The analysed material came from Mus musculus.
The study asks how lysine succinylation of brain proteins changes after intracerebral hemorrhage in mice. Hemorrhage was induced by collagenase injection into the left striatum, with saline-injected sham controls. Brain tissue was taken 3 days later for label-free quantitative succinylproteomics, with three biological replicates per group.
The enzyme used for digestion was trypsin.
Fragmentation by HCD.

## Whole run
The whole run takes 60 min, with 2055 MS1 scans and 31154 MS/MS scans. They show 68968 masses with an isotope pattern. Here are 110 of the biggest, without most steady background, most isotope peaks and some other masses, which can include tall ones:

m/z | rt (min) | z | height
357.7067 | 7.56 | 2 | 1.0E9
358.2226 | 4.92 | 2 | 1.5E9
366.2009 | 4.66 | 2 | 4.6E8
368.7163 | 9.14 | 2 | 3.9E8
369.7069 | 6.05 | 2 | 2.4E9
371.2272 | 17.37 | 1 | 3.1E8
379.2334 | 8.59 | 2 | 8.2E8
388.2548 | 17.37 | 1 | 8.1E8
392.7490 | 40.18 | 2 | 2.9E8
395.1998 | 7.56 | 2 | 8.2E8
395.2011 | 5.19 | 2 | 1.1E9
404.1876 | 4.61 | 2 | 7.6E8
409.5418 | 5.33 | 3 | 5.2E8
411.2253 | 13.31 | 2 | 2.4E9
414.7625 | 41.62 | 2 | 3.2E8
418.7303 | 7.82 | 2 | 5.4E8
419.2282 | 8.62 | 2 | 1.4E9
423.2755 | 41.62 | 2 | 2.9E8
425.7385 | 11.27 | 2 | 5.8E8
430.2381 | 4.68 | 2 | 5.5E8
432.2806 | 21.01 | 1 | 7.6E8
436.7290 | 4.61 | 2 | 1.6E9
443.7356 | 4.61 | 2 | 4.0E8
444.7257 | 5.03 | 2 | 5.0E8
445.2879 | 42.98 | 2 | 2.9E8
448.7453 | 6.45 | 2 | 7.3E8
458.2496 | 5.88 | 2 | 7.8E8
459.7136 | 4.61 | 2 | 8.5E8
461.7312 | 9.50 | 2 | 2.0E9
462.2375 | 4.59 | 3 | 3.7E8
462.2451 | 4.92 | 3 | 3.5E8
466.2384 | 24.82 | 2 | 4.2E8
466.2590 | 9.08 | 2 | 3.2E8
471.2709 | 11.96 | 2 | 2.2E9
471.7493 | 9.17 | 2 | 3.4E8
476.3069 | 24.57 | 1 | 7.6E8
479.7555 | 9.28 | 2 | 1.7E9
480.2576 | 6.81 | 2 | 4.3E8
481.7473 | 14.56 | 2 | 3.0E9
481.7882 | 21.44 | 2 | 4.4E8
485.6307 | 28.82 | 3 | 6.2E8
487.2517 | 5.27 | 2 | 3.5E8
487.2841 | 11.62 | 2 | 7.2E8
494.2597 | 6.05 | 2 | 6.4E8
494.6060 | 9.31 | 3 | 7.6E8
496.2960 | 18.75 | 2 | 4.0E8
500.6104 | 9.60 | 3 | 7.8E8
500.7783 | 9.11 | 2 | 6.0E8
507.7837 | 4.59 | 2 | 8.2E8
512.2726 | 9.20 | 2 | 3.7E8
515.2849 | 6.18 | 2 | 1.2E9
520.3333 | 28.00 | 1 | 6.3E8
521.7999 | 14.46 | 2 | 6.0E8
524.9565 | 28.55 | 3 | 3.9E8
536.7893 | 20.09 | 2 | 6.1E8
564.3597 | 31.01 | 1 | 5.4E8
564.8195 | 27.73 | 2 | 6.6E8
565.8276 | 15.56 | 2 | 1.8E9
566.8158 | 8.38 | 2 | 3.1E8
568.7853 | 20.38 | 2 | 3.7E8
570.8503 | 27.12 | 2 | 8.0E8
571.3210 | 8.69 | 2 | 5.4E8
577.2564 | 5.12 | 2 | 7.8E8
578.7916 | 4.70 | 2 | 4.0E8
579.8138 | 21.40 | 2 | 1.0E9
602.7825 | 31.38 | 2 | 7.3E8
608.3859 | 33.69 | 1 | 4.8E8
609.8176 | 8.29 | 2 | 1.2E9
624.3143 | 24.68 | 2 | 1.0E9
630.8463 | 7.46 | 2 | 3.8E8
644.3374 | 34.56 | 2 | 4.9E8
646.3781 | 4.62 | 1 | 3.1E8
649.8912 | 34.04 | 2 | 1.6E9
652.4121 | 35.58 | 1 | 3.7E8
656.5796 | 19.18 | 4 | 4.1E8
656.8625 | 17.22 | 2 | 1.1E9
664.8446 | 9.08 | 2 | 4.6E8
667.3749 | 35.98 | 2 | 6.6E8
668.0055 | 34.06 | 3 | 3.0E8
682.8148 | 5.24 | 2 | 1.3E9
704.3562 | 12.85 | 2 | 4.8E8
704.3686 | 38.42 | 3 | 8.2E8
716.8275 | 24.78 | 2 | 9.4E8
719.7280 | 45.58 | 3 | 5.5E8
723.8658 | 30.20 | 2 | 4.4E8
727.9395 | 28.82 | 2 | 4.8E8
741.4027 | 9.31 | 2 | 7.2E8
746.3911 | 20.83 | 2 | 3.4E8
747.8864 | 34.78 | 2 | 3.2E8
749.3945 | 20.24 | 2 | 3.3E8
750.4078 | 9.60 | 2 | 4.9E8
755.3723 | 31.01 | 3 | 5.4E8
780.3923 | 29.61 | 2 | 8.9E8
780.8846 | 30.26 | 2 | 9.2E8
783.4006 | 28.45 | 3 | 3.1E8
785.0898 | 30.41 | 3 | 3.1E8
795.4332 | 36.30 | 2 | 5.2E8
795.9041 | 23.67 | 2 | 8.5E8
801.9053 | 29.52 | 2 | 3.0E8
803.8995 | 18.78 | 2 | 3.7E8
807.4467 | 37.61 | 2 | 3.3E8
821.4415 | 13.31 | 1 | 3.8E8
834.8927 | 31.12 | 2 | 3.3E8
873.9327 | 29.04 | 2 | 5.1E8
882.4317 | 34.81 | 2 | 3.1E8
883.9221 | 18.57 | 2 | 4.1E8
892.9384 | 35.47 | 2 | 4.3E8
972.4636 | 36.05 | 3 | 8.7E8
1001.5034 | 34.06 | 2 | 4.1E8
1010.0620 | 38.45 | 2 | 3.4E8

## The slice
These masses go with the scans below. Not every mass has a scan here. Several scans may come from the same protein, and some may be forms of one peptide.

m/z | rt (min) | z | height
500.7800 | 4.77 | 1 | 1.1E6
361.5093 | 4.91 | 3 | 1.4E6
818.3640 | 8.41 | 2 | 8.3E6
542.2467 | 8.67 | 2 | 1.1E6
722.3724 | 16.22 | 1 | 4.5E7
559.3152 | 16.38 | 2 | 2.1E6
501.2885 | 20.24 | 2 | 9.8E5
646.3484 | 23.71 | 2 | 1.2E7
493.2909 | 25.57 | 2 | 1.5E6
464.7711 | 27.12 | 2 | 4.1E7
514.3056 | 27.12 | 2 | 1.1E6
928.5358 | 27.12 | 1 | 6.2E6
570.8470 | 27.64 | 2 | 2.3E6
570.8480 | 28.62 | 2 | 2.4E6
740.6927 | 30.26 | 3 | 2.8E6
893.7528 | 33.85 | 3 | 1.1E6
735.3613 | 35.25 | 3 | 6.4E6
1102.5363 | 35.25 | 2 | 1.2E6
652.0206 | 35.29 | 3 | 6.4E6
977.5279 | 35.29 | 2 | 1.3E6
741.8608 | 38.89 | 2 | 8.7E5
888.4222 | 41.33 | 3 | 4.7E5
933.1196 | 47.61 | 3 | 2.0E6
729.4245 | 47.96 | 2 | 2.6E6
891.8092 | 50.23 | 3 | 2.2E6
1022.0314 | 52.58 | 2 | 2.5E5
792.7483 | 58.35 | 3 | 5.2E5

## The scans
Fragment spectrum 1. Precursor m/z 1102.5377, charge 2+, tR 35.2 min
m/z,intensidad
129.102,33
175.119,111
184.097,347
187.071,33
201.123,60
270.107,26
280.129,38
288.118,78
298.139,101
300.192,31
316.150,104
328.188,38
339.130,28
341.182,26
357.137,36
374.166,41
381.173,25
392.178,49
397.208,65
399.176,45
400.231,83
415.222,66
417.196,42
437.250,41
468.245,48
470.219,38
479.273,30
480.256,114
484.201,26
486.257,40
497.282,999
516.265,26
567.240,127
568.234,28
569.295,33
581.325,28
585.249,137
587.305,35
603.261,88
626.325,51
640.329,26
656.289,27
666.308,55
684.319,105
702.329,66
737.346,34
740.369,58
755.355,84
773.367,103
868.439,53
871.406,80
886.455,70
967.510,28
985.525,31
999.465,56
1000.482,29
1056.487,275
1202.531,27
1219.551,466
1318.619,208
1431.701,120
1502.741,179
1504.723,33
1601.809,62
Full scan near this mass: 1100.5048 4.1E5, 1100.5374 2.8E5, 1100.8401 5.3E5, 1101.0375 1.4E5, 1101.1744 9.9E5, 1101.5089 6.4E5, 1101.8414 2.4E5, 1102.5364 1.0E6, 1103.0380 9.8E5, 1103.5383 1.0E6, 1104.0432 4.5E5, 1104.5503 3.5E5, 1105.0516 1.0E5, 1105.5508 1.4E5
Assignment: DATSK(+100.02)VALVYGQMNEPPGAR
Confidence: confident
Also possible: none in contention
Annotation: 175.119 (y1+) | 187.071 (b2+) | 270.107 (b3-H2O+) | 288.118 (b3+) | 298.139 (int SK(+100.02)-H2O) | 300.192 (int K(+100.02)V-CO) | 316.150 (int SK(+100.02)) | 328.188 (int K(+100.02)V) | 357.137 (b4-H2O+) | 381.173 (int EPPG) | 397.208 (int SK(+100.02)V-H2O) | 400.231 (y4+) | 415.222 (int SK(+100.02)V) | 417.196 (int TSK(+100.02)) | 480.256 (y5-NH3+) | 486.257 (int SK(+100.02)VA) | 497.282 (y5+) | 516.265 (int TSK(+100.02)V) | 585.249 (b5-H2O+) | 603.261 (b5+) | 626.325 (y6+) | 684.319 (b6-H2O+) | 702.329 (b6+) | 740.369 (y7+) | 755.355 (b7-H2O+) | 773.367 (b7+) | 868.439 (b8-H2O+) | 871.406 (y8+) | 886.455 (b8+) | 967.510 (b9-H2O+) | 985.525 (b9+) | 999.465 (y9+) | 1056.487 (y10+) | 1202.531 (y11-NH3+) | 1219.551 (y11+) | 1318.619 (y12+) | 1431.701 (y13+) | 1502.741 (y14+) | 1601.809 (y15+)

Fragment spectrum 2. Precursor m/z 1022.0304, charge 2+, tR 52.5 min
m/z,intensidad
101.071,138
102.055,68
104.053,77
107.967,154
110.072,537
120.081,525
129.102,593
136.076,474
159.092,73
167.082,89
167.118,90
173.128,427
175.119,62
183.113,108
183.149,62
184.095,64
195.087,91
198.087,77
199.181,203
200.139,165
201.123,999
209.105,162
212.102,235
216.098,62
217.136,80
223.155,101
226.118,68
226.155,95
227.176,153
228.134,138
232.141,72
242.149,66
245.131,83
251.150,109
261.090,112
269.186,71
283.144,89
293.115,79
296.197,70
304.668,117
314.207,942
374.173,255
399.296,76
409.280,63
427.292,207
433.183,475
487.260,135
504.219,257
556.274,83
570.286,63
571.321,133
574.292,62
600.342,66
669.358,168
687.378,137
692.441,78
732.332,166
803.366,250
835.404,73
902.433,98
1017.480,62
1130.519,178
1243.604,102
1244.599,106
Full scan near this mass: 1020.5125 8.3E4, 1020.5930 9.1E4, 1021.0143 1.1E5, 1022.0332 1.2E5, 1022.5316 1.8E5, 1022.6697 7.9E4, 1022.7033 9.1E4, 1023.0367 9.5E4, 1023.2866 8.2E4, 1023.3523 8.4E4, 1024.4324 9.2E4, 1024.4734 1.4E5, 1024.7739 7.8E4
Assignment: TVLIMELINNVAK(+100.02)AHGGY
Confidence: fairly confident
Also possible: none in contention
Annotation: 102.055 (immonium E) | 104.053 (immonium M) | 110.072 (immonium H) | 136.076 (immonium Y) | 173.128 (a2+) | 183.113 (b2-H2O+) | 195.087 (int HG) | 199.181 (int LI-CO) | 200.139 (int IN-CO) | 201.123 (b2+) | 209.105 (int AH) | 217.136 (int IM-CO) | 227.176 (int LI) | 228.134 (int IN) | 245.131 (int IM) | 261.090 (int ME) | 296.197 (b3-H2O+) | 314.207 (b3+) | 374.173 (int IME) | 399.296 (a4+) | 409.280 (b4-H2O+) | 427.292 (b4+) | 433.183 (y4+) | 487.260 (int LIME) | 504.219 (y5+) | 669.358 (b6-H2O+) | 687.378 (b6+) | 732.332 (y6+) | 803.366 (y7+) | 902.433 (y8+) | 1130.519 (y10+) | 1243.604 (y11+) | 1244.599 (y11+ M+1)

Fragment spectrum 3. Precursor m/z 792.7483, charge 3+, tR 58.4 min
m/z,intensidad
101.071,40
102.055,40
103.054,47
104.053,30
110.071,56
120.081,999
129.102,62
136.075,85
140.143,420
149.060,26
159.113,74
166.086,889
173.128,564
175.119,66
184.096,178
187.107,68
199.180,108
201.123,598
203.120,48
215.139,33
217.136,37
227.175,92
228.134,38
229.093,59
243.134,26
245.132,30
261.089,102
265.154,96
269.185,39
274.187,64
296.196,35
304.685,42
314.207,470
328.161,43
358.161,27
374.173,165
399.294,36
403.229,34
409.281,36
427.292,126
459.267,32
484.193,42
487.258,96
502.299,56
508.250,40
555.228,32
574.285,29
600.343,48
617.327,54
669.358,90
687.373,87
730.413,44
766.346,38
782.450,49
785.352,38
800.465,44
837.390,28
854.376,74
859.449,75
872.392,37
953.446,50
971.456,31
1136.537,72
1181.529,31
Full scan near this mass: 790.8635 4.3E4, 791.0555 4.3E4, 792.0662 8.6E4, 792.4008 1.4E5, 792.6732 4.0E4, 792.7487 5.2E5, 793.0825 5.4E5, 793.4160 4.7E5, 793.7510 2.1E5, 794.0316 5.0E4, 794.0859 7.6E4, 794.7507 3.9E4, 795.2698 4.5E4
Compared with scan 2, the neutral mass is about 333.18 Da heavier. Recurring here: that scan's b2+, b3+, b4+ and b6+. Moved by the same mass: scan 2's y4+ to 766.346 (y7+ here), y5+ to 837.390 (y8+ here), y7+ to 1136.537 (y10+ here).
Assignment: TVLIMELINNVAK(+100.02)AHGGYSVF
Confidence: fairly confident
Also possible: none in contention
Annotation: 102.055 (immonium E) | 104.053 (immonium M) | 110.071 (immonium H) | 120.081 (immonium F) | 136.075 (immonium Y) | 159.113 (int SV-CO) | 166.086 (y1+) | 173.128 (a2+) | 187.107 (int SV) | 199.180 (int LI-CO) | 201.123 (b2+) | 215.139 (int EL-CO) | 217.136 (int IM-CO) | 227.175 (int LI) | 228.134 (int IN) | 229.093 (int NN) | 243.134 (int EL) | 245.132 (int IM) | 261.089 (int ME) | 265.154 (y2+) | 296.196 (b3-H2O+) | 314.207 (b3+) | 328.161 (int NNV) | 374.173 (int IME) | 399.294 (a4+) | 409.281 (b4-H2O+) | 427.292 (b4+) | 487.258 (int LIME) | 508.250 (int AK(+100.02)AH) | 669.358 (b6-H2O+) | 687.373 (b6+) | 766.346 (y7+) | 782.450 (b7-H2O+) | 800.465 (b7+) | 837.390 (y8+) | 1136.537 (y10+)

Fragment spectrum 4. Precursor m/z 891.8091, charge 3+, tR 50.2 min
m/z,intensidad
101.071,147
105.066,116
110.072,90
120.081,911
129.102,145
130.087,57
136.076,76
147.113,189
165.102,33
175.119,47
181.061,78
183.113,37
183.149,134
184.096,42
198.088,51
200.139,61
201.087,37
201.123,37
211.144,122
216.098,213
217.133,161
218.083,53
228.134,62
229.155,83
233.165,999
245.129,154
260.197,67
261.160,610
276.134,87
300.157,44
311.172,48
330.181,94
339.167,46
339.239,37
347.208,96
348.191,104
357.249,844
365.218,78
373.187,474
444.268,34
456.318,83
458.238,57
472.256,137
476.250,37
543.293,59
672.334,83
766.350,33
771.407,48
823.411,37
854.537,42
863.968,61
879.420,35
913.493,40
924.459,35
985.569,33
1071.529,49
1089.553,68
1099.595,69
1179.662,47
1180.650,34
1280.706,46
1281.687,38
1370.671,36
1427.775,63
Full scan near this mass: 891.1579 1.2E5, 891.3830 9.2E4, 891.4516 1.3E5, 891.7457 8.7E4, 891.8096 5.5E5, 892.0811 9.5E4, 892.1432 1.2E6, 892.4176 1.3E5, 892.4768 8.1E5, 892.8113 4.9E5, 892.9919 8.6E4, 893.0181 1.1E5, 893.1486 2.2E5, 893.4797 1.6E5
Assignment: FLSQPFQVAEVFTGHMGK(+100.02)LVPLK
Confidence: confident
Also possible: none in contention
Annotation: 101.071 (immonium Q) | 110.072 (immonium H) | 120.081 (immonium F) | 129.102 (y1-H2O+) | 130.087 (y1-NH3+) | 147.113 (y1+) | 183.113 (int LS-H2O) | 183.149 (int PL-CO) | 198.088 (int SQ-H2O) | 200.139 (int QV-CO) | 201.087 (int AE) | 201.123 (int LS) | 211.144 (int PL) | 216.098 (int SQ) | 217.133 (int PF-CO) | 228.134 (int QV) | 233.165 (a2+) | 245.129 (int PF) | 260.197 (y2+) | 261.160 (b2+) | 276.134 (int FQ) | 300.157 (int VAE) | 330.181 (b3-H2O+) | 339.239 (y3-H2O+) | 348.191 (b3+) | 357.249 (y3+) | 373.187 (int QPF) | 456.318 (y4+) | 458.238 (b4-H2O+) | 472.256 (int PFQV) | 476.250 (b4+) | 543.293 (int PFQVA) | 672.334 (int PFQVAE) | 854.537 (y7+) | 863.968 (y15++) | 913.493 (y16++) | 985.569 (y8+) | 1099.595 (y19++) | 1179.662 (y10+) | 1280.706 (y11+) | 1427.775 (y12+)

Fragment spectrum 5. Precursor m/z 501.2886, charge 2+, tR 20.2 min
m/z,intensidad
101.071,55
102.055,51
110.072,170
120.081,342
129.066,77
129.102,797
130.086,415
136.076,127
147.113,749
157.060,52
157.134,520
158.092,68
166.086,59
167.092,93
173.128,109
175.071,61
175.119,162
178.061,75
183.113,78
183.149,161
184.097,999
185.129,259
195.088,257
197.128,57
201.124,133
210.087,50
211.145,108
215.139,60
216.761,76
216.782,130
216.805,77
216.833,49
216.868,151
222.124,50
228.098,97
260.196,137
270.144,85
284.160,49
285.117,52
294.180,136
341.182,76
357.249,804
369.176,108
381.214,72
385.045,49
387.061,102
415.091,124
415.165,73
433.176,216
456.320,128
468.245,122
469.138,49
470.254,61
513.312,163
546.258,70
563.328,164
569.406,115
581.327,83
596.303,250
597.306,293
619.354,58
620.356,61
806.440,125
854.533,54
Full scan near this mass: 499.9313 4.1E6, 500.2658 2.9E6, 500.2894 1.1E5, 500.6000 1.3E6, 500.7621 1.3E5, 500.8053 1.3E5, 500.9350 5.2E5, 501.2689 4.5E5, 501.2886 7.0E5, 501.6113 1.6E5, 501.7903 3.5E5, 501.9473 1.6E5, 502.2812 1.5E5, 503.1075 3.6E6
Compared with scan 4, the neutral mass is about 1671.84 Da lighter. The peaks in common include that scan's y1+, y2+, y3+, y4+ and y7+.
Assignment: M(+15.99)GK(+100.02)LVPLK
Confidence: fairly confident
Also possible: none in contention
Annotation: 129.102 (y1-H2O+) | 130.086 (y1-NH3+) | 147.113 (y1+) | 260.196 (y2+) | 357.249 (y3+) | 369.176 (b3-CH4SO+) | 415.165 (b3-H2O+) | 433.176 (b3+) | 456.320 (y4+) | 546.258 (b4+) | 569.406 (y5+) | 581.327 (b5-CH4SO+) | 854.533 (y7+)

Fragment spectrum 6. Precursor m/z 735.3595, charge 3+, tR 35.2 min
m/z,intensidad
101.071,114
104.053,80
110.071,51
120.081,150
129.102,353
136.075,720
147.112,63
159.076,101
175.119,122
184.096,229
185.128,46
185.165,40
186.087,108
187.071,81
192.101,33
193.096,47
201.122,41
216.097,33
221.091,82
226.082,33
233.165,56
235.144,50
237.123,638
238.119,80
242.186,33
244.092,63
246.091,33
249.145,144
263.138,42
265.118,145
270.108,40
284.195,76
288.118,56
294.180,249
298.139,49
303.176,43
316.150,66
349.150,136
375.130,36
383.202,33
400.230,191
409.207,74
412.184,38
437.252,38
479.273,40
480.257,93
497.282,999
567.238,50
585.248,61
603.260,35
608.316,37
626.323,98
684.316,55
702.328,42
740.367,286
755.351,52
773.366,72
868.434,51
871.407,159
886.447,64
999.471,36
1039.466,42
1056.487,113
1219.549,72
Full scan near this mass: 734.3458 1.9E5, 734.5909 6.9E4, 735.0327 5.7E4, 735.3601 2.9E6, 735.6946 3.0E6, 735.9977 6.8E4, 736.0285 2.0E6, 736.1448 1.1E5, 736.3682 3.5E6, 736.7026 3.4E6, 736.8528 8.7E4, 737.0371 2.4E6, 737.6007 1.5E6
Same neutral mass as scan 1, at another charge and at about the same time. The peaks in common include that scan's y4+, y5+, y6+, y7+, y8+, y9+, y10+ and y11+.
Assignment: DATSK(+100.02)VALVYGQMNEPPGAR
Confidence: confident
Also possible: none in contention
Annotation: 101.071 (immonium Q) | 104.053 (immonium M) | 136.075 (immonium Y) | 159.076 (a2+) | 175.119 (y1+) | 185.128 (int AL) | 186.087 (int GQ) | 187.071 (b2+) | 193.096 (int YG-CO) | 216.097 (int NE-CO) | 221.091 (int YG) | 226.082 (int NE-H2O) | 235.144 (int VY-CO) | 244.092 (int NE) | 246.091 (int MN) | 249.145 (y5++) | 263.138 (int VY) | 270.108 (b3-H2O+) | 284.195 (int VAL) | 288.118 (b3+) | 298.139 (int SK(+100.02)-H2O) | 303.176 (y3+) | 316.150 (int SK(+100.02)) | 349.150 (int YGQ) | 375.130 (int MNE) | 383.202 (y4-NH3+) | 400.230 (y4+) | 480.257 (y5-NH3+) | 497.282 (y5+) | 585.248 (b5-H2O+) | 603.260 (b5+) | 608.316 (y6-H2O+) | 626.323 (y6+) | 684.316 (b6-H2O+) | 702.328 (b6+) | 740.367 (y7+) | 755.351 (b7-H2O+) | 773.366 (b7+) | 868.434 (b8-H2O+) | 871.407 (y8+) | 886.447 (b8+) | 999.471 (y9+) | 1039.466 (y10-NH3+) | 1056.487 (y10+) | 1219.549 (y11+)

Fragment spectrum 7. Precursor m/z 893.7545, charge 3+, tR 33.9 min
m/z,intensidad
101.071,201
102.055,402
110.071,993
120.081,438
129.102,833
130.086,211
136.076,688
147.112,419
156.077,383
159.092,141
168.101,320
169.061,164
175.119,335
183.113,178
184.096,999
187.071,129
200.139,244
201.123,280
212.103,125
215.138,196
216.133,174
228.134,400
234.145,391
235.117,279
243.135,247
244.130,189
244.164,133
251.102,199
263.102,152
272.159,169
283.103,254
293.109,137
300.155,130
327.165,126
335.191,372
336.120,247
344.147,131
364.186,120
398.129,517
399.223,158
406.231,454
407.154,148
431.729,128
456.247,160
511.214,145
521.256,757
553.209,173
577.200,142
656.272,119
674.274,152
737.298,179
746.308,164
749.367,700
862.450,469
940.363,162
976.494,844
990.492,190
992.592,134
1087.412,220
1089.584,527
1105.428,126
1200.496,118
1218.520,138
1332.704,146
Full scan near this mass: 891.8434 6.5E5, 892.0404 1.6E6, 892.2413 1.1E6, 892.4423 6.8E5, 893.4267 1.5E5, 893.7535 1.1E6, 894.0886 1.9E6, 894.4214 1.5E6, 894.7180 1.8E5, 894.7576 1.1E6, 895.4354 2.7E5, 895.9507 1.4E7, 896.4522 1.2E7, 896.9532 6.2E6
Assignment: EGNDLYHEM(+15.99)IESGVINLK(+100.02)DATSK
Confidence: confident
Also possible: none in contention
Annotation: 102.055 (a1+) | 110.071 (immonium H) | 129.102 (y1-H2O+) | 130.086 (y1-NH3+) | 136.076 (immonium Y) | 147.112 (y1+) | 159.092 (y3-H2O++) | 168.101 (y3++) | 169.061 (b2-H2O+) | 187.071 (b2+) | 200.139 (int IN-CO) | 215.138 (int IE-CO) | 216.133 (y2-H2O+) | 228.134 (int IN) | 234.145 (y2+) | 243.135 (int IE) | 244.130 (int SGV) | 283.103 (b3-H2O+) | 335.191 (y3+) | 344.147 (int K(+100.02)D) | 398.129 (b4-H2O+) | 406.231 (y4+) | 431.729 (y7++) | 456.247 (int NLK(+100.02)) | 511.214 (b5-H2O+) | 521.256 (y5+) | 553.209 (b9++) | 674.274 (b11++) | 737.298 (b13-H2O++) | 746.308 (b13++) | 749.367 (y6+) | 862.450 (y7+) | 976.494 (y8+) | 1087.412 (b9-H2O+) | 1089.584 (y9+) | 1105.428 (b9+) | 1200.496 (b10-H2O+) | 1218.520 (b10+) | 1332.704 (y12+)

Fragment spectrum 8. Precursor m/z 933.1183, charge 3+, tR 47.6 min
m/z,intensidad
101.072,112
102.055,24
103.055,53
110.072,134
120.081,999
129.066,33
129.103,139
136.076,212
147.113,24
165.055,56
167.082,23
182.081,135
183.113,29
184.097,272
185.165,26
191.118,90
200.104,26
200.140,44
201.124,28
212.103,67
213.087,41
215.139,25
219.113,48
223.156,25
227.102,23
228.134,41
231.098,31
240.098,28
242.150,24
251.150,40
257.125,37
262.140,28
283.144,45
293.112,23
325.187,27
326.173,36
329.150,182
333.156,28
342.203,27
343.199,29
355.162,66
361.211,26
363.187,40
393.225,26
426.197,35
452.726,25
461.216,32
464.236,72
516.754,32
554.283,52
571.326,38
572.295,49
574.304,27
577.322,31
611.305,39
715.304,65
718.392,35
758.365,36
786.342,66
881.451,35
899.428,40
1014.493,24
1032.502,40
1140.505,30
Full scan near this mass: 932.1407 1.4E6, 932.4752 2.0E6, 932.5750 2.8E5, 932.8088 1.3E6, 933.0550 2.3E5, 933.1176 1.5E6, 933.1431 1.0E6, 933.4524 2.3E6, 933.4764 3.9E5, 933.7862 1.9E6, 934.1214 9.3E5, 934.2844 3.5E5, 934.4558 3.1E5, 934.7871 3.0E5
Assignment: ETIK(+100.02)GFQQILAGEYDHLPEQAFY
Confidence: tentative
Also possible: none in contention
Annotation: 101.072 (immonium Q) | 102.055 (a1+) | 110.072 (immonium H) | 120.081 (immonium F) | 129.066 (int AG) | 136.076 (immonium Y) | 182.081 (y1+) | 191.118 (int AF-CO) | 200.104 (int QA) | 213.087 (b2-H2O+) | 215.139 (int TI) | 219.113 (int AF) | 223.156 (int HL-CO) | 227.102 (int PE) | 231.098 (b2+) | 242.150 (int QI) | 251.150 (int HL) | 257.125 (int QQ) | 293.112 (int EY) | 326.173 (b3-H2O+) | 329.150 (y2+) | 333.156 (int GFQ) | 342.203 (int IK(+100.02)) | 355.162 (int PEQ) | 426.197 (int PEQA) | 452.726 (b7++) | 461.216 (int GFQQ) | 516.754 (b8++) | 554.283 (b4-H2O+) | 572.295 (b4+) | 611.305 (b5-H2O+) | 1014.493 (b8-H2O+) | 1032.502 (b8+)

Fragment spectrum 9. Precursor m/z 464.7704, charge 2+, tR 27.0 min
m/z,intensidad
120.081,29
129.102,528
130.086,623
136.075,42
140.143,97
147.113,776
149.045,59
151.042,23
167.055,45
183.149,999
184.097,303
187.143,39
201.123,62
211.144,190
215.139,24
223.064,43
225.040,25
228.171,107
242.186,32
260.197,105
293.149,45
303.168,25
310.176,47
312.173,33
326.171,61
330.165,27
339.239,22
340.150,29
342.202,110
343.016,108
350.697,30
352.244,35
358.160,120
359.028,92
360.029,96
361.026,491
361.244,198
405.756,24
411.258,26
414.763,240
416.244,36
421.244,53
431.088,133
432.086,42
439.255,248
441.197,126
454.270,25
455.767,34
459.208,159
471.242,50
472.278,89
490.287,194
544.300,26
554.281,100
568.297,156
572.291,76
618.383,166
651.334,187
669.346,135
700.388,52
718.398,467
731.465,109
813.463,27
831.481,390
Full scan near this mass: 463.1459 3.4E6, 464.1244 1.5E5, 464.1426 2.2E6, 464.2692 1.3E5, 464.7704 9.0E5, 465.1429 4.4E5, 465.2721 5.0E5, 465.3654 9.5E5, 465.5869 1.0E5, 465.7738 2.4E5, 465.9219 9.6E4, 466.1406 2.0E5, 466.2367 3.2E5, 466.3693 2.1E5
Assignment: PLK(+100.02)ETIK
Confidence: fairly confident
Also possible: none in contention
Annotation: 129.102 (y1-H2O+) | 130.086 (y1-NH3+) | 147.113 (y1+) | 183.149 (a2+) | 187.143 (int TI-CO) | 211.144 (b2+) | 215.139 (int TI) | 242.186 (y2-H2O+) | 260.197 (y2+) | 326.171 (b5-H2O++) | 330.165 (int K(+100.02)E-CO) | 340.150 (int K(+100.02)E-H2O) | 342.202 (int LK(+100.02)) | 350.697 (y5-H2O++) | 358.160 (int K(+100.02)E) | 361.244 (y3+) | 411.258 (a3+) | 416.244 (y6++) | 421.244 (b3-H2O+) | 439.255 (b3+) | 441.197 (int K(+100.02)ET-H2O) | 455.767 (p-H2O++) | 459.208 (int K(+100.02)ET) | 471.242 (int LK(+100.02)E) | 472.278 (y4-H2O+) | 490.287 (y4+) | 568.297 (b4+) | 572.291 (int LK(+100.02)ET) | 651.334 (b5-H2O+) | 669.346 (b5+) | 700.388 (y5-H2O+) | 718.398 (y5+) | 831.481 (y6+)

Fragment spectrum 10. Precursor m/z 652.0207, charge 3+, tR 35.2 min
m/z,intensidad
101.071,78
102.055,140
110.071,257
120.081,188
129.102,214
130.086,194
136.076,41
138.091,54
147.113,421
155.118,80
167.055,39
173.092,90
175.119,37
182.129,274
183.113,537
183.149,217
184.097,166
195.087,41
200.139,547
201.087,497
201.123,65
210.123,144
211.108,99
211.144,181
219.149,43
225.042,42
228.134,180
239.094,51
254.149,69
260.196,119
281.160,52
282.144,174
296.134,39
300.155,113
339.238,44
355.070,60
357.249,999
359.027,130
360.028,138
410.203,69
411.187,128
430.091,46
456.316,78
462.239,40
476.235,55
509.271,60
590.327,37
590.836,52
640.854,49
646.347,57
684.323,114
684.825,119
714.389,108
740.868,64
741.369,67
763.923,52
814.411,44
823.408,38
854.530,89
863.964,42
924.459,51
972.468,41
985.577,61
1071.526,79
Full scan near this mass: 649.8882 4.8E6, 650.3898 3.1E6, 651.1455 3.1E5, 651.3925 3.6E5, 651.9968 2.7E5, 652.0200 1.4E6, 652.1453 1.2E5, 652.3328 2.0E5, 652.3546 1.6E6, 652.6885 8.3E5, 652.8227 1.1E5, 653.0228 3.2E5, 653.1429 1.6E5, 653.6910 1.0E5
Against scan 4, the neutral mass is about 719.37 Da lighter. The peaks in common include that scan's y1+, y2+, y3+, y4+, y7+, y8+ and y15++.
Assignment: QVAEVFTGHMGK(+100.02)LVPLK
Confidence: fairly confident
Also possible: none in contention
Annotation: 101.071 (a1+) | 102.055 (immonium E) | 110.071 (immonium H) | 120.081 (immonium F) | 129.102 (y1-H2O+) | 130.086 (y1-NH3+) | 147.113 (y1+) | 173.092 (int AE-CO) | 183.149 (int PL-CO) | 195.087 (int GH) | 200.139 (a2+) | 201.087 (int AE) | 210.123 (b2-H2O+) | 211.108 (b2-NH3+) | 211.144 (int PL) | 228.134 (b2+) | 260.196 (y2+) | 281.160 (b3-H2O+) | 282.144 (b3-NH3+) | 296.134 (int TGH) | 300.155 (int VAE) | 339.238 (y3-H2O+) | 357.249 (y3+) | 410.203 (b4-H2O+) | 411.187 (b4-NH3+) | 456.316 (y4+) | 476.235 (b9-H2O++) | 509.271 (b5-H2O+) | 590.327 (y10++) | 640.854 (y11++) | 646.347 (p-NH3+++) | 684.323 (b12-H2O++) | 684.825 (b12-H2O++ M+1) | 714.389 (y12++) | 740.868 (b13-H2O++) | 741.369 (b13-H2O++ M+1) | 763.923 (y13++) | 814.411 (b8-H2O+) | 854.530 (y7+) | 863.964 (y15++) | 985.577 (y8+)

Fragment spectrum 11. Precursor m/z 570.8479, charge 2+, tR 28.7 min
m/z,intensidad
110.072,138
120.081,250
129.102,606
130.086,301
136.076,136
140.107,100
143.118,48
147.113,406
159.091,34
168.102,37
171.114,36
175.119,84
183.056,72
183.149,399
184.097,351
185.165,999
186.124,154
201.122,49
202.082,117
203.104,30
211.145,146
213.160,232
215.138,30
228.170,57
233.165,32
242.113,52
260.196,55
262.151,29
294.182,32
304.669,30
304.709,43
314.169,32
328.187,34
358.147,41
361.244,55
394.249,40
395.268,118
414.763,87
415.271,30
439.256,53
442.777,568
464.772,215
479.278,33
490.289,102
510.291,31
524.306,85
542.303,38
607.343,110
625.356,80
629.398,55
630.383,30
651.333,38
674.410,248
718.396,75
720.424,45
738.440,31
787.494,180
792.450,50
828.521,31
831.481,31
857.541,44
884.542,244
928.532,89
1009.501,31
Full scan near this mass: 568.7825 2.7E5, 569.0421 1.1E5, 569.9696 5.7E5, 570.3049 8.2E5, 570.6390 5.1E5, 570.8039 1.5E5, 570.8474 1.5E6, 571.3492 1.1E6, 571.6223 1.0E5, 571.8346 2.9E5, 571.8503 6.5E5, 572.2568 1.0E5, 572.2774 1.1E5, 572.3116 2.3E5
Relative to scan 9, this peptide measures about 212.15 Da heavier. Recurring here: scan 9's y1+, y2+, y3+, y4+, y5+ and y6+.
Assignment: LVPLK(+100.02)ETIK
Confidence: confident
Also possible: none in contention
Annotation: 129.102 (y1-H2O+) | 130.086 (y1-NH3+) | 147.113 (y1+) | 185.165 (a2+) | 213.160 (b2+) | 260.196 (y2+) | 361.244 (y3+) | 439.256 (int PLK(+100.02)) | 464.772 (y7++) | 490.289 (y4+) | 718.396 (y5+) | 831.481 (y6+) | 928.532 (y7+)

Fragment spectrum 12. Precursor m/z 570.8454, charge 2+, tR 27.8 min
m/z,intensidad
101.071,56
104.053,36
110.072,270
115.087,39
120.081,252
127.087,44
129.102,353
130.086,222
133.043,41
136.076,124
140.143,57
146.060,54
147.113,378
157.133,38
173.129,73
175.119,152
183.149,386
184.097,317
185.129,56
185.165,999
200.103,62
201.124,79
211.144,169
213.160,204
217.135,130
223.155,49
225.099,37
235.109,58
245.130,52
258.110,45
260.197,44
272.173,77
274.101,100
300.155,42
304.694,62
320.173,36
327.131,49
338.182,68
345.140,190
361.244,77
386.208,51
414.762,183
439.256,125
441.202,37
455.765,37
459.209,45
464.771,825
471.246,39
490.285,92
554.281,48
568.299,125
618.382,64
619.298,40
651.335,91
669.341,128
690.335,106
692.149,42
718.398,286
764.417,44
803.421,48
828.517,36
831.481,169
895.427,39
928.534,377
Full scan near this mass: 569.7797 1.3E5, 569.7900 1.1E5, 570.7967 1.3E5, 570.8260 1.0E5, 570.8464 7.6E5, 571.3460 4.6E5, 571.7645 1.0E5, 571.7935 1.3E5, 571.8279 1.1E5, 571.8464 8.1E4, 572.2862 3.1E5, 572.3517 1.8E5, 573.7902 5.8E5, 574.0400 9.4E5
Same precursor as scan 11. The peaks in common include that scan's y1+, y2+, y3+, y4+, y5+, y6+, y7+ and y7++.
Assignment: LVPLK(+100.02)ETIK
Confidence: confident
Also possible: none in contention
Annotation: 129.102 (y1-H2O+) | 130.086 (y1-NH3+) | 147.113 (y1+) | 183.149 (int PL-CO) | 185.165 (a2+) | 211.144 (int PL) | 213.160 (b2+) | 260.197 (y2+) | 361.244 (y3+) | 439.256 (int PLK(+100.02)) | 455.765 (y7-H2O++) | 459.209 (int K(+100.02)ET) | 464.771 (y7++) | 471.246 (int LK(+100.02)E) | 490.285 (y4+) | 568.299 (int PLK(+100.02)E) | 669.341 (int PLK(+100.02)ET) | 718.398 (y5+) | 831.481 (y6+) | 928.534 (y7+)

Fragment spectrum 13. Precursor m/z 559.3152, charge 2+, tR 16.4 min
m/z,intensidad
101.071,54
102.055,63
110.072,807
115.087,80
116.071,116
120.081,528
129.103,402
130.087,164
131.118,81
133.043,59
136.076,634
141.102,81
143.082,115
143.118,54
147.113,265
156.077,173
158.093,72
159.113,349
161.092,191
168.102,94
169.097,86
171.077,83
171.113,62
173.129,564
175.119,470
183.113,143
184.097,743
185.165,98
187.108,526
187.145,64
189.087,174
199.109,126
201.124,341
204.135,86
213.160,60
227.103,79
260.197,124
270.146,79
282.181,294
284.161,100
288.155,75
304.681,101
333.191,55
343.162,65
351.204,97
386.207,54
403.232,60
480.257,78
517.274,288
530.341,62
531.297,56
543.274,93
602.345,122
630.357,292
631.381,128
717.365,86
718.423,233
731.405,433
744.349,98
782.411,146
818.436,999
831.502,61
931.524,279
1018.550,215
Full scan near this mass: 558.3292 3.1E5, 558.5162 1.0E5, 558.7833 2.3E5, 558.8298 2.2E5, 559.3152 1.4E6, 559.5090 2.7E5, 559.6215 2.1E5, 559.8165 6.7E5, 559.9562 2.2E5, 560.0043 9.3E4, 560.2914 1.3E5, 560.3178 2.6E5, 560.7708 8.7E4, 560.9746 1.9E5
Assignment: VSISTLNK(+100.02)R
Confidence: confident
Also possible: none in contention
Annotation: 158.093 (y1-NH3+) | 159.113 (a2+) | 169.097 (b2-H2O+) | 175.119 (y1+) | 187.108 (b2+) | 270.146 (int SIS-H2O) | 282.181 (b3-H2O+) | 288.155 (int SIS) | 386.207 (y2-NH3+) | 403.232 (y2+) | 517.274 (y3+) | 630.357 (y4+) | 731.405 (y5+) | 818.436 (y6+) | 931.524 (y7+) | 1018.550 (y8+)

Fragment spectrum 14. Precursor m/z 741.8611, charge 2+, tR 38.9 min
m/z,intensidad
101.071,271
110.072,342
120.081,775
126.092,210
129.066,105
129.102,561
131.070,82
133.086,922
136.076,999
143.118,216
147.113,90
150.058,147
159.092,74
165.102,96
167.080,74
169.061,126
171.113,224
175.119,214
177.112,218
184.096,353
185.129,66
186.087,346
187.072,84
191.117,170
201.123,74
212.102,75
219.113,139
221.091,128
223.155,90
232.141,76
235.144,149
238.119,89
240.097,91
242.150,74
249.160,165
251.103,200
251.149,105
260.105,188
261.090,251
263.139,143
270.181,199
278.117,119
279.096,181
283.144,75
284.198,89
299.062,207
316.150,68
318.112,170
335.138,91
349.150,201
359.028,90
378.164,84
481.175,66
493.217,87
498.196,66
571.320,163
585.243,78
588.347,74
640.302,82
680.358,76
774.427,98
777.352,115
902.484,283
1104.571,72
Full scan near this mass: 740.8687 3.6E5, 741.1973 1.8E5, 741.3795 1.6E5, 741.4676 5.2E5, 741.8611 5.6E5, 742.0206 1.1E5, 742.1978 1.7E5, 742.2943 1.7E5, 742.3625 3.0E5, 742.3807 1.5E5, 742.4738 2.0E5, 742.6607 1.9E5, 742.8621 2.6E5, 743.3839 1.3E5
Assignment: DATSK(+100.02)VALVYGQM
Confidence: tentative
Also possible: none in contention
Annotation: 101.071 (immonium Q) | 136.076 (immonium Y) | 150.058 (y1+) | 169.061 (b2-H2O+) | 187.072 (b2+) | 260.105 (y2-H2O+) | 261.090 (y2-NH3+) | 278.117 (y2+) | 318.112 (y3-NH3+) | 335.138 (y3+) | 481.175 (y4-NH3+) | 498.196 (y4+) | 585.243 (b5-H2O+)

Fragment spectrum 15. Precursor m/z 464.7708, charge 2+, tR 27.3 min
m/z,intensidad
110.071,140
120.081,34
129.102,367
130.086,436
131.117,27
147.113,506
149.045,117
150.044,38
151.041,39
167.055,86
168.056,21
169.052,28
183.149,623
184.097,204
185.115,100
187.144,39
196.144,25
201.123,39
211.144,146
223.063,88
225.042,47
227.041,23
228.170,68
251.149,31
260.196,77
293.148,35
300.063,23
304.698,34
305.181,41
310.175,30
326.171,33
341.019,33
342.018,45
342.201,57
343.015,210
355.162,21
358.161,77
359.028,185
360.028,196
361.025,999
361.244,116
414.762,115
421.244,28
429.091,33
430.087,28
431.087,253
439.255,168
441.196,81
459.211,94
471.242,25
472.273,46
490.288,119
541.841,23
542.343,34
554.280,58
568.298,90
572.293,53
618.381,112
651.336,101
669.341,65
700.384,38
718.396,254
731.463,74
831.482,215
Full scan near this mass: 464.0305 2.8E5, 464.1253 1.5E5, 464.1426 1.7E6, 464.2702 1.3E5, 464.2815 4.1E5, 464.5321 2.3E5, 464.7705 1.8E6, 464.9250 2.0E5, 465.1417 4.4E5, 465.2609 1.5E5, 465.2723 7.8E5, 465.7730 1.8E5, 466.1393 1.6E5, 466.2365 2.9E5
The same precursor as scan 9 and at about the same time. The peaks in common include that scan's b4+, b5+, y1+, y2+, y3+, y4+, y5+ and y6+.
Assignment: PLK(+100.02)ETIK
Confidence: fairly confident
Also possible: none in contention
Annotation: 129.102 (y1-H2O+) | 130.086 (y1-NH3+) | 147.113 (y1+) | 183.149 (a2+) | 211.144 (b2+) | 260.196 (y2+) | 326.171 (b5-H2O++) | 342.201 (int LK(+100.02)) | 358.161 (int K(+100.02)E) | 361.244 (y3+) | 421.244 (b3-H2O+) | 439.255 (b3+) | 441.196 (int K(+100.02)ET-H2O) | 459.211 (int K(+100.02)ET) | 471.242 (int LK(+100.02)E) | 472.273 (y4-H2O+) | 490.288 (y4+) | 568.298 (b4+) | 572.293 (int LK(+100.02)ET) | 651.336 (b5-H2O+) | 669.341 (b5+) | 700.384 (y5-H2O+) | 718.396 (y5+) | 831.482 (y6+)

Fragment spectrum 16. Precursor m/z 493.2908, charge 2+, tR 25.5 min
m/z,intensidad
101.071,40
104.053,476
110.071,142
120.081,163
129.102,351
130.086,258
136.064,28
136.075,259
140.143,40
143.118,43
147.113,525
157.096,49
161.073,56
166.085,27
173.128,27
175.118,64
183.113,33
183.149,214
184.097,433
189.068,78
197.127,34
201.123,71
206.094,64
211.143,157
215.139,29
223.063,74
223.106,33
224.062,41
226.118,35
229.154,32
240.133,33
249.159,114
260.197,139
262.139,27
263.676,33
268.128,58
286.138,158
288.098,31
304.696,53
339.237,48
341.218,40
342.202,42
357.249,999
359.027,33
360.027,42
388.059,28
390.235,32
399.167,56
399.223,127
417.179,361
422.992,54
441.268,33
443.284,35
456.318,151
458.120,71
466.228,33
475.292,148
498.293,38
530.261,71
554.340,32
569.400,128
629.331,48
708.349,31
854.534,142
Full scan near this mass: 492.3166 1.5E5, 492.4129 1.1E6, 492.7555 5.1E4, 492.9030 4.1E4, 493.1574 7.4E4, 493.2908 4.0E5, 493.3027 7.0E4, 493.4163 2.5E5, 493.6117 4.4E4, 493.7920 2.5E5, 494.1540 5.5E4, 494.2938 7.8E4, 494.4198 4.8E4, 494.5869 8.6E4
Against scan 5, the neutral mass is about 16.00 Da lighter. Shared peaks include that scan's y1+, y2+, y3+, y4+, y5+ and y7+. Moved by the same mass: that scan's b3+ to 417.179, b4+ to 530.261.
Assignment: MGK(+100.02)LVPLK
Confidence: fairly confident
Also possible: none in contention
Annotation: 104.053 (immonium M) | 129.102 (y1-H2O+) | 130.086 (y1-NH3+) | 147.113 (y1+) | 161.073 (a2+) | 183.149 (int PL-CO) | 189.068 (b2+) | 197.127 (int VP) | 211.143 (int PL) | 260.197 (y2+) | 286.138 (int GK(+100.02)) | 339.237 (y3-H2O+) | 342.202 (int K(+100.02)L) | 357.249 (y3+) | 399.167 (b3-H2O+) | 399.223 (int GK(+100.02)L) | 417.179 (b3+) | 441.268 (int K(+100.02)LV) | 456.318 (y4+) | 498.293 (int GK(+100.02)LV) | 530.261 (b4+) | 569.400 (y5+) | 629.331 (b5+) | 854.534 (y7+)

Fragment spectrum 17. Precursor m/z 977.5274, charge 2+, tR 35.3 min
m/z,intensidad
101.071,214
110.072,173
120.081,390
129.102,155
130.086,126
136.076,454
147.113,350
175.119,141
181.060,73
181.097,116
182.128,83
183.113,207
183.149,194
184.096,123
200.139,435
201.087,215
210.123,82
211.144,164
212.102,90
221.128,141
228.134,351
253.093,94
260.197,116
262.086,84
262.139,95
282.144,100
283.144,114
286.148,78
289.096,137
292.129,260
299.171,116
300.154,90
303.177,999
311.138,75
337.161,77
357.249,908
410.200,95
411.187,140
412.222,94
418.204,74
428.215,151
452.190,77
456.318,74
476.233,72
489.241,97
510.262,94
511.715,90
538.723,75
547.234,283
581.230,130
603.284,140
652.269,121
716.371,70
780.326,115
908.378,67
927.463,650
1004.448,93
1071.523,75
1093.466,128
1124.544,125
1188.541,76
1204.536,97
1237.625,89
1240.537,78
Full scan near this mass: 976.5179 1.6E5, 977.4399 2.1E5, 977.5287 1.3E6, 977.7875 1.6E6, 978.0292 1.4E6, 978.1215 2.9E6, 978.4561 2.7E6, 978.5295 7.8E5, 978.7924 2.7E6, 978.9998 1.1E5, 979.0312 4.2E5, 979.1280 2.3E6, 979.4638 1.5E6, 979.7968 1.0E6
Assignment: QVAEVFTGHMGK(+100.02)LVPLK
Confidence: tentative
Also possible: none in contention
Annotation: 101.071 (a1+) | 110.072 (immonium H) | 120.081 (immonium F) | 129.102 (y1-H2O+) | 130.086 (y1-NH3+) | 147.113 (y1+) | 200.139 (a2+) | 210.123 (b2-H2O+) | 228.134 (b2+) | 260.197 (y2+) | 282.144 (b3-NH3+) | 299.171 (b3+) | 300.154 (int VAE) | 357.249 (y3+) | 410.200 (b4-H2O+) | 411.187 (b4-NH3+) | 428.215 (b4+) | 456.318 (y4+) | 476.233 (b9-H2O++)

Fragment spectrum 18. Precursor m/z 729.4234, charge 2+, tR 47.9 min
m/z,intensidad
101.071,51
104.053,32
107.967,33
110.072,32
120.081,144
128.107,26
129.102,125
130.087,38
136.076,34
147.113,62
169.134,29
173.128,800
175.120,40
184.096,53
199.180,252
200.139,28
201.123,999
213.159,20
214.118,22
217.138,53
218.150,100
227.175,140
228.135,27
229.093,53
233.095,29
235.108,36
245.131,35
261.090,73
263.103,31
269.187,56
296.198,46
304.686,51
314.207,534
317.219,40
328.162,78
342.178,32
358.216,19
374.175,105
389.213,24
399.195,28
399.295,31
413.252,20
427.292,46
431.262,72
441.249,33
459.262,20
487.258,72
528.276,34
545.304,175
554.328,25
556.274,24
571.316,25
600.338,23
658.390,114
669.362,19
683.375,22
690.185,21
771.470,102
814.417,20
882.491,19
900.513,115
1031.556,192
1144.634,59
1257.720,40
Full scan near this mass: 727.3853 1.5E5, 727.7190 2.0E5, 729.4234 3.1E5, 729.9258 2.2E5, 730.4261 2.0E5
Against scan 2, this peptide measures about 585.21 Da lighter. The peaks in common include scan 2's b2+, b3+ and b4+. Moved by the same mass: that scan's y6+ to 147.113 (y1+ here), y7+ to 218.150 (y2+ here), y8+ to 317.219 (y3+ here), y10+ to 545.304 (y5+ here), y11+ to 658.390 (y6+ here).
Assignment: TVLIMELINNVAK
Confidence: confident
Also possible: none in contention
Annotation: 104.053 (immonium M) | 129.102 (y1-H2O+) | 130.087 (y1-NH3+) | 147.113 (y1+) | 173.128 (a2+) | 199.180 (int LI-CO) | 200.139 (y2-H2O+) | 201.123 (b2+) | 213.159 (int VL) | 214.118 (int NV) | 217.138 (int IM-CO) | 218.150 (y2+) | 227.175 (int LI) | 228.135 (int IN) | 229.093 (int NN) | 233.095 (int ME-CO) | 245.131 (int IM) | 261.090 (int ME) | 296.198 (b3-H2O+) | 314.207 (b3+) | 317.219 (y3+) | 328.162 (int NNV) | 342.178 (int INN) | 358.216 (int LIM) | 374.175 (int IME) | 399.295 (a4+) | 413.252 (y4-H2O+) | 427.292 (b4+) | 431.262 (y4+) | 441.249 (int INNV) | 487.258 (int LIME) | 528.276 (y5-NH3+) | 545.304 (y5+) | 658.390 (y6+) | 669.362 (b6-H2O+) | 771.470 (y7+) | 900.513 (y8+) | 1031.556 (y9+) | 1144.634 (y10+) | 1257.720 (y11+)

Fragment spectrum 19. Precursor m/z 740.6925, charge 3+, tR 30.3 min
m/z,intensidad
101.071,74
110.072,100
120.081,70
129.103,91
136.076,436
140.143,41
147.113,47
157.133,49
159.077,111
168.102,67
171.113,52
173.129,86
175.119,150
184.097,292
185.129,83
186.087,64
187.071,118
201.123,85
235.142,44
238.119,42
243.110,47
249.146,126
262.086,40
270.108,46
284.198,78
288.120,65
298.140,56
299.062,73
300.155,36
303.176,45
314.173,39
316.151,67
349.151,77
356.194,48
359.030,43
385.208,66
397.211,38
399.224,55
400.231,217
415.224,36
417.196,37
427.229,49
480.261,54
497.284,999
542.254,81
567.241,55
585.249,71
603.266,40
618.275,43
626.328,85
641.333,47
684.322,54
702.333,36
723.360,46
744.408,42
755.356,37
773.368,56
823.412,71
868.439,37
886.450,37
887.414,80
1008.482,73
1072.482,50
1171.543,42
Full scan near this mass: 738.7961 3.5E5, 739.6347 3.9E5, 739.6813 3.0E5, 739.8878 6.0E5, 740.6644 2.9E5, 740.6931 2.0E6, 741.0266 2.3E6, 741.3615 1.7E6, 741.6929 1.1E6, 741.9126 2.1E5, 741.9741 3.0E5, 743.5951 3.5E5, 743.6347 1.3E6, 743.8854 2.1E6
Compared with scan 1, the neutral mass is about 15.99 Da heavier. The peaks in common include scan 1's b5+, b6+, b7+, b8+, y1+, y4+, y5+ and y6+. Shifted by that mass: that scan's y8+ to 887.414, y10+ to 1072.482.
Assignment: DATSK(+100.02)VALVYGQM(+15.99)NEPPGAR
Confidence: confident
Also possible: none in contention
Annotation: 101.071 (immonium Q) | 136.076 (immonium Y) | 157.133 (int AL-CO) | 159.077 (a2+) | 171.113 (int VA) | 175.119 (y1+) | 185.129 (int AL) | 186.087 (int GQ) | 187.071 (b2+) | 249.146 (y5++) | 262.086 (int M(+15.99)N) | 270.108 (b3-H2O+) | 284.198 (int VAL) | 288.120 (b3+) | 298.140 (int SK(+100.02)-H2O) | 303.176 (y3+) | 316.151 (int SK(+100.02)) | 349.151 (int YGQ) | 399.224 (int K(+100.02)VA) | 400.231 (y4+) | 417.196 (int TSK(+100.02)) | 480.261 (y5-NH3+) | 497.284 (y5+) | 585.249 (b5-H2O+) | 603.266 (b5+) | 618.275 (y11++) | 626.328 (y6+) | 684.322 (b6-H2O+) | 702.333 (b6+) | 755.356 (b7-H2O+) | 773.368 (b7+) | 823.412 (y8-CH4SO+) | 868.439 (b8-H2O+) | 886.450 (b8+) | 887.414 (y8+) | 1008.482 (y10-CH4SO+) | 1072.482 (y10+) | 1171.543 (y11-CH4SO+)

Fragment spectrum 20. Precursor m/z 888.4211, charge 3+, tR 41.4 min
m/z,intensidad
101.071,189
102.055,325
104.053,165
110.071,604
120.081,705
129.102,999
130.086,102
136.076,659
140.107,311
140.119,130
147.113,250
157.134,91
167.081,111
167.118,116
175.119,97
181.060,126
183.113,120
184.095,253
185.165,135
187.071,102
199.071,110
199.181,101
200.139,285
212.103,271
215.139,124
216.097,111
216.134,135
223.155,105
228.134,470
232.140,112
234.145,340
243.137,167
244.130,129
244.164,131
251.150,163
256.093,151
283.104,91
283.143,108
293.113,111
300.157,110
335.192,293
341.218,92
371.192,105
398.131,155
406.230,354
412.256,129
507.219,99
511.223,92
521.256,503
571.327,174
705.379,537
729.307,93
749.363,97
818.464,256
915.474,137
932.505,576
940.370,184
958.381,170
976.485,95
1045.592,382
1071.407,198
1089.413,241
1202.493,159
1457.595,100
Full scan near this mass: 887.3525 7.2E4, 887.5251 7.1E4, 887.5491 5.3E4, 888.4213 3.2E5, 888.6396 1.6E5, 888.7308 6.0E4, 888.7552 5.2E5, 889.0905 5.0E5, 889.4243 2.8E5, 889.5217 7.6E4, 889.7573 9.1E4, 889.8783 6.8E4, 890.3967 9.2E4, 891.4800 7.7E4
Compared with scan 7, the neutral mass is about 16.00 Da lighter. Shared peaks include that scan's b2+, y1+, y2+, y3+, y4+, y5+, y6+ and y8+. Shifted by that mass: that scan's b9+ to 1089.413, b10+ to 1202.493.
Assignment: EGNDLYHEMIESGVINLK(+100.02)DATSK
Confidence: confident
Also possible: none in contention
Annotation: 102.055 (a1+) | 104.053 (immonium M) | 110.071 (immonium H) | 129.102 (y1-H2O+) | 130.086 (y1-NH3+) | 136.076 (immonium Y) | 147.113 (y1+) | 187.071 (b2+) | 216.134 (y2-H2O+) | 234.145 (y2+) | 244.130 (int SGV) | 283.104 (b3-H2O+) | 335.192 (y3+) | 341.218 (int INL) | 398.131 (b4-H2O+) | 406.230 (y4+) | 511.223 (b5-H2O+) | 521.256 (y5+) | 729.307 (b13-H2O++) | 749.363 (y6+) | 940.370 (b8-H2O+) | 958.381 (b8+) | 976.485 (y8+) | 1071.407 (b9-H2O+) | 1089.413 (b9+) | 1202.493 (b10+) | 1457.595 (b13-H2O+)

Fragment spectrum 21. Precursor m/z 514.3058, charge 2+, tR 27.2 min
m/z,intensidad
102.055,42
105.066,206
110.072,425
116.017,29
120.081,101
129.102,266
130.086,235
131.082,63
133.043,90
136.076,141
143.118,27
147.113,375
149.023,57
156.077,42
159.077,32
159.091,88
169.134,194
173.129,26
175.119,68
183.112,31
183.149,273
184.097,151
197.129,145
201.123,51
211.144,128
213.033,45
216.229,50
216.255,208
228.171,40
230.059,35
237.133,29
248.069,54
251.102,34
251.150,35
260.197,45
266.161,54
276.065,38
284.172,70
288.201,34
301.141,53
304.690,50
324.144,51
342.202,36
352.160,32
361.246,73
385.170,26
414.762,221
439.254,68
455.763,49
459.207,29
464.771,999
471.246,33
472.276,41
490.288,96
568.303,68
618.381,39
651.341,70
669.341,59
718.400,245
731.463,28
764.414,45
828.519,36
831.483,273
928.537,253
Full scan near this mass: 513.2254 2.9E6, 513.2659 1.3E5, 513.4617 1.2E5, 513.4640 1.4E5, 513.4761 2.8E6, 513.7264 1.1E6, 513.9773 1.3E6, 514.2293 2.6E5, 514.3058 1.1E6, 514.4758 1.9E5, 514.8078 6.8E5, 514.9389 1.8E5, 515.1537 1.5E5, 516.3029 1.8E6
Against scan 15, the neutral mass is about 99.07 Da heavier. The two peak together, so the shorter may have broken off the longer in the ion source. The peaks in common include scan 15's y1+, y2+, y3+, y4+, y5+ and y6+.
Assignment: VPLK(+100.02)ETIK
Confidence: fairly confident
Also possible: none in contention
Annotation: 102.055 (immonium E) | 129.102 (y1-H2O+) | 130.086 (y1-NH3+) | 147.113 (y1+) | 169.134 (a2+) | 183.149 (int PL-CO) | 197.129 (b2+) | 211.144 (int PL) | 237.133 (y4-NH3++) | 260.197 (y2+) | 342.202 (int LK(+100.02)) | 361.246 (y3+) | 439.254 (int PLK(+100.02)) | 455.763 (y7-H2O++) | 459.207 (int K(+100.02)ET) | 464.771 (y7++) | 471.246 (int LK(+100.02)E) | 472.276 (y4-H2O+) | 490.288 (y4+) | 669.341 (int PLK(+100.02)ET) | 718.400 (y5+) | 831.483 (y6+) | 928.537 (y7+)

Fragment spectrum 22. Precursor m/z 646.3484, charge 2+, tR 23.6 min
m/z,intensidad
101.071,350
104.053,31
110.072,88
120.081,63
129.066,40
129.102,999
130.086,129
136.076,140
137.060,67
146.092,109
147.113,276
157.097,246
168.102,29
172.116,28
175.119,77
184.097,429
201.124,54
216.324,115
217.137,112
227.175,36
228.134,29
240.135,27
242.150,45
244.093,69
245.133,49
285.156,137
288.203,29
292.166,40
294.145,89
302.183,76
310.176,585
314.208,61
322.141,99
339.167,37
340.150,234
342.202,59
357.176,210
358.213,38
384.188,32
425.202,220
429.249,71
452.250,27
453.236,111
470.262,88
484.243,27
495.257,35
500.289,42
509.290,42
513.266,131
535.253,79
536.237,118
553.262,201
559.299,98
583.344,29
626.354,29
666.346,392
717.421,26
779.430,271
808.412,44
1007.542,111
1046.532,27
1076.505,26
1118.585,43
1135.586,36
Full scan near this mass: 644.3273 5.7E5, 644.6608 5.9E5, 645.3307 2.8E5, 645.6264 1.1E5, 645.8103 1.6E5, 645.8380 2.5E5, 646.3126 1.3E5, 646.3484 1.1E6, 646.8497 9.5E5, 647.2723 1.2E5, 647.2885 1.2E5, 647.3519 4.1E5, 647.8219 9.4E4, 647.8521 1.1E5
Assignment: GVQK(+100.02)ILQDYK
Confidence: confident
Also possible: none in contention
Annotation: 101.071 (immonium Q) | 129.102 (a2+) | 130.086 (y1-NH3+) | 136.076 (immonium Y) | 147.113 (y1+) | 157.097 (b2+) | 227.175 (int IL) | 228.134 (int VQ) | 242.150 (int LQ) | 244.093 (int QD) | 285.156 (b3+) | 292.166 (y2-H2O+) | 310.176 (y2+) | 314.208 (int K(+100.02)I-CO) | 342.202 (int K(+100.02)I) | 357.176 (int QK(+100.02)) | 425.202 (y3+) | 470.262 (int QK(+100.02)I) | 495.257 (b4-H2O+) | 513.266 (b4+) | 535.253 (y4-H2O+) | 536.237 (y4-NH3+) | 553.262 (y4+) | 559.299 (y8-H2O++) | 583.344 (int QK(+100.02)IL) | 626.354 (b5+) | 666.346 (y5+) | 779.430 (y6+) | 1007.542 (y7+)

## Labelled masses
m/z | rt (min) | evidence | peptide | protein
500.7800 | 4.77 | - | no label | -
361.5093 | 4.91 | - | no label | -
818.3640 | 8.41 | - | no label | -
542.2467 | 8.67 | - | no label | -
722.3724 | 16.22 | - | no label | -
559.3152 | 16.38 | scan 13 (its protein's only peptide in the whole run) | VSISTLNK(+100.02)R | Negr1 (rests on one peptide)
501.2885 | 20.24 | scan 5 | M(+15.99)GK(+100.02)LVPLK | Atp5f1b
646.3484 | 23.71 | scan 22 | GVQK(+100.02)ILQDYK | Atp5f1b
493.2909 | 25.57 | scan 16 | MGK(+100.02)LVPLK | Atp5f1b
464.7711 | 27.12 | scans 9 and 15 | PLK(+100.02)ETIK | Atp5f1b
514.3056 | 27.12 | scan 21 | VPLK(+100.02)ETIK | Atp5f1b
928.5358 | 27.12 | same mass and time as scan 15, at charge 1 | PLK(+100.02)ETIK | Atp5f1b
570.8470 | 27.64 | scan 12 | LVPLK(+100.02)ETIK | Atp5f1b
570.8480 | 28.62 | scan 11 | LVPLK(+100.02)ETIK | Atp5f1b
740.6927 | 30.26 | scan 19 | DATSK(+100.02)VALVYGQM(+15.99)NEPPGAR | Atp5f1b
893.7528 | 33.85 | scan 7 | EGNDLYHEM(+15.99)IESGVINLK(+100.02)DATSK | Atp5f1b
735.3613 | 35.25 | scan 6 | DATSK(+100.02)VALVYGQMNEPPGAR | Atp5f1b
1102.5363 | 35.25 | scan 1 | DATSK(+100.02)VALVYGQMNEPPGAR | Atp5f1b
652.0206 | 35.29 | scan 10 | QVAEVFTGHMGK(+100.02)LVPLK | Atp5f1b
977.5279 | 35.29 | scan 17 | QVAEVFTGHMGK(+100.02)LVPLK (only a guess) | Atp5f1b, if the peptide is right
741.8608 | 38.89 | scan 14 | DATSK(+100.02)VALVYGQM (only a guess) | Atp5f1b, if the peptide is right
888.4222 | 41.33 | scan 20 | EGNDLYHEMIESGVINLK(+100.02)DATSK | Atp5f1b
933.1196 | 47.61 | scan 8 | ETIK(+100.02)GFQQILAGEYDHLPEQAFY (only a guess) | Atp5f1b, if the peptide is right
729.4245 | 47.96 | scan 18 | TVLIMELINNVAK | Atp5f1b
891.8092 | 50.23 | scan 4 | FLSQPFQVAEVFTGHMGK(+100.02)LVPLK | Atp5f1b
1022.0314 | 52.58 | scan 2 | TVLIMELINNVAK(+100.02)AHGGY | Atp5f1b
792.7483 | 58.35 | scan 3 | TVLIMELINNVAK(+100.02)AHGGYSVF | Atp5f1b

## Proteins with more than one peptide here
- Scans 1, 2, 3, 4, 5, 6, 7, 9, 10, 11, 12, 15, 16, 18, 19, 20, 21 and 22: 12 peptides of ATP synthase F(1) complex catalytic subunit beta, mitochondrial (Atp5f1b, P56480). These scans cover residues 213-233, 242-279, 423-432 and 463-489 of its 529 residues. Scans 8, 14 and 17 may belong here too.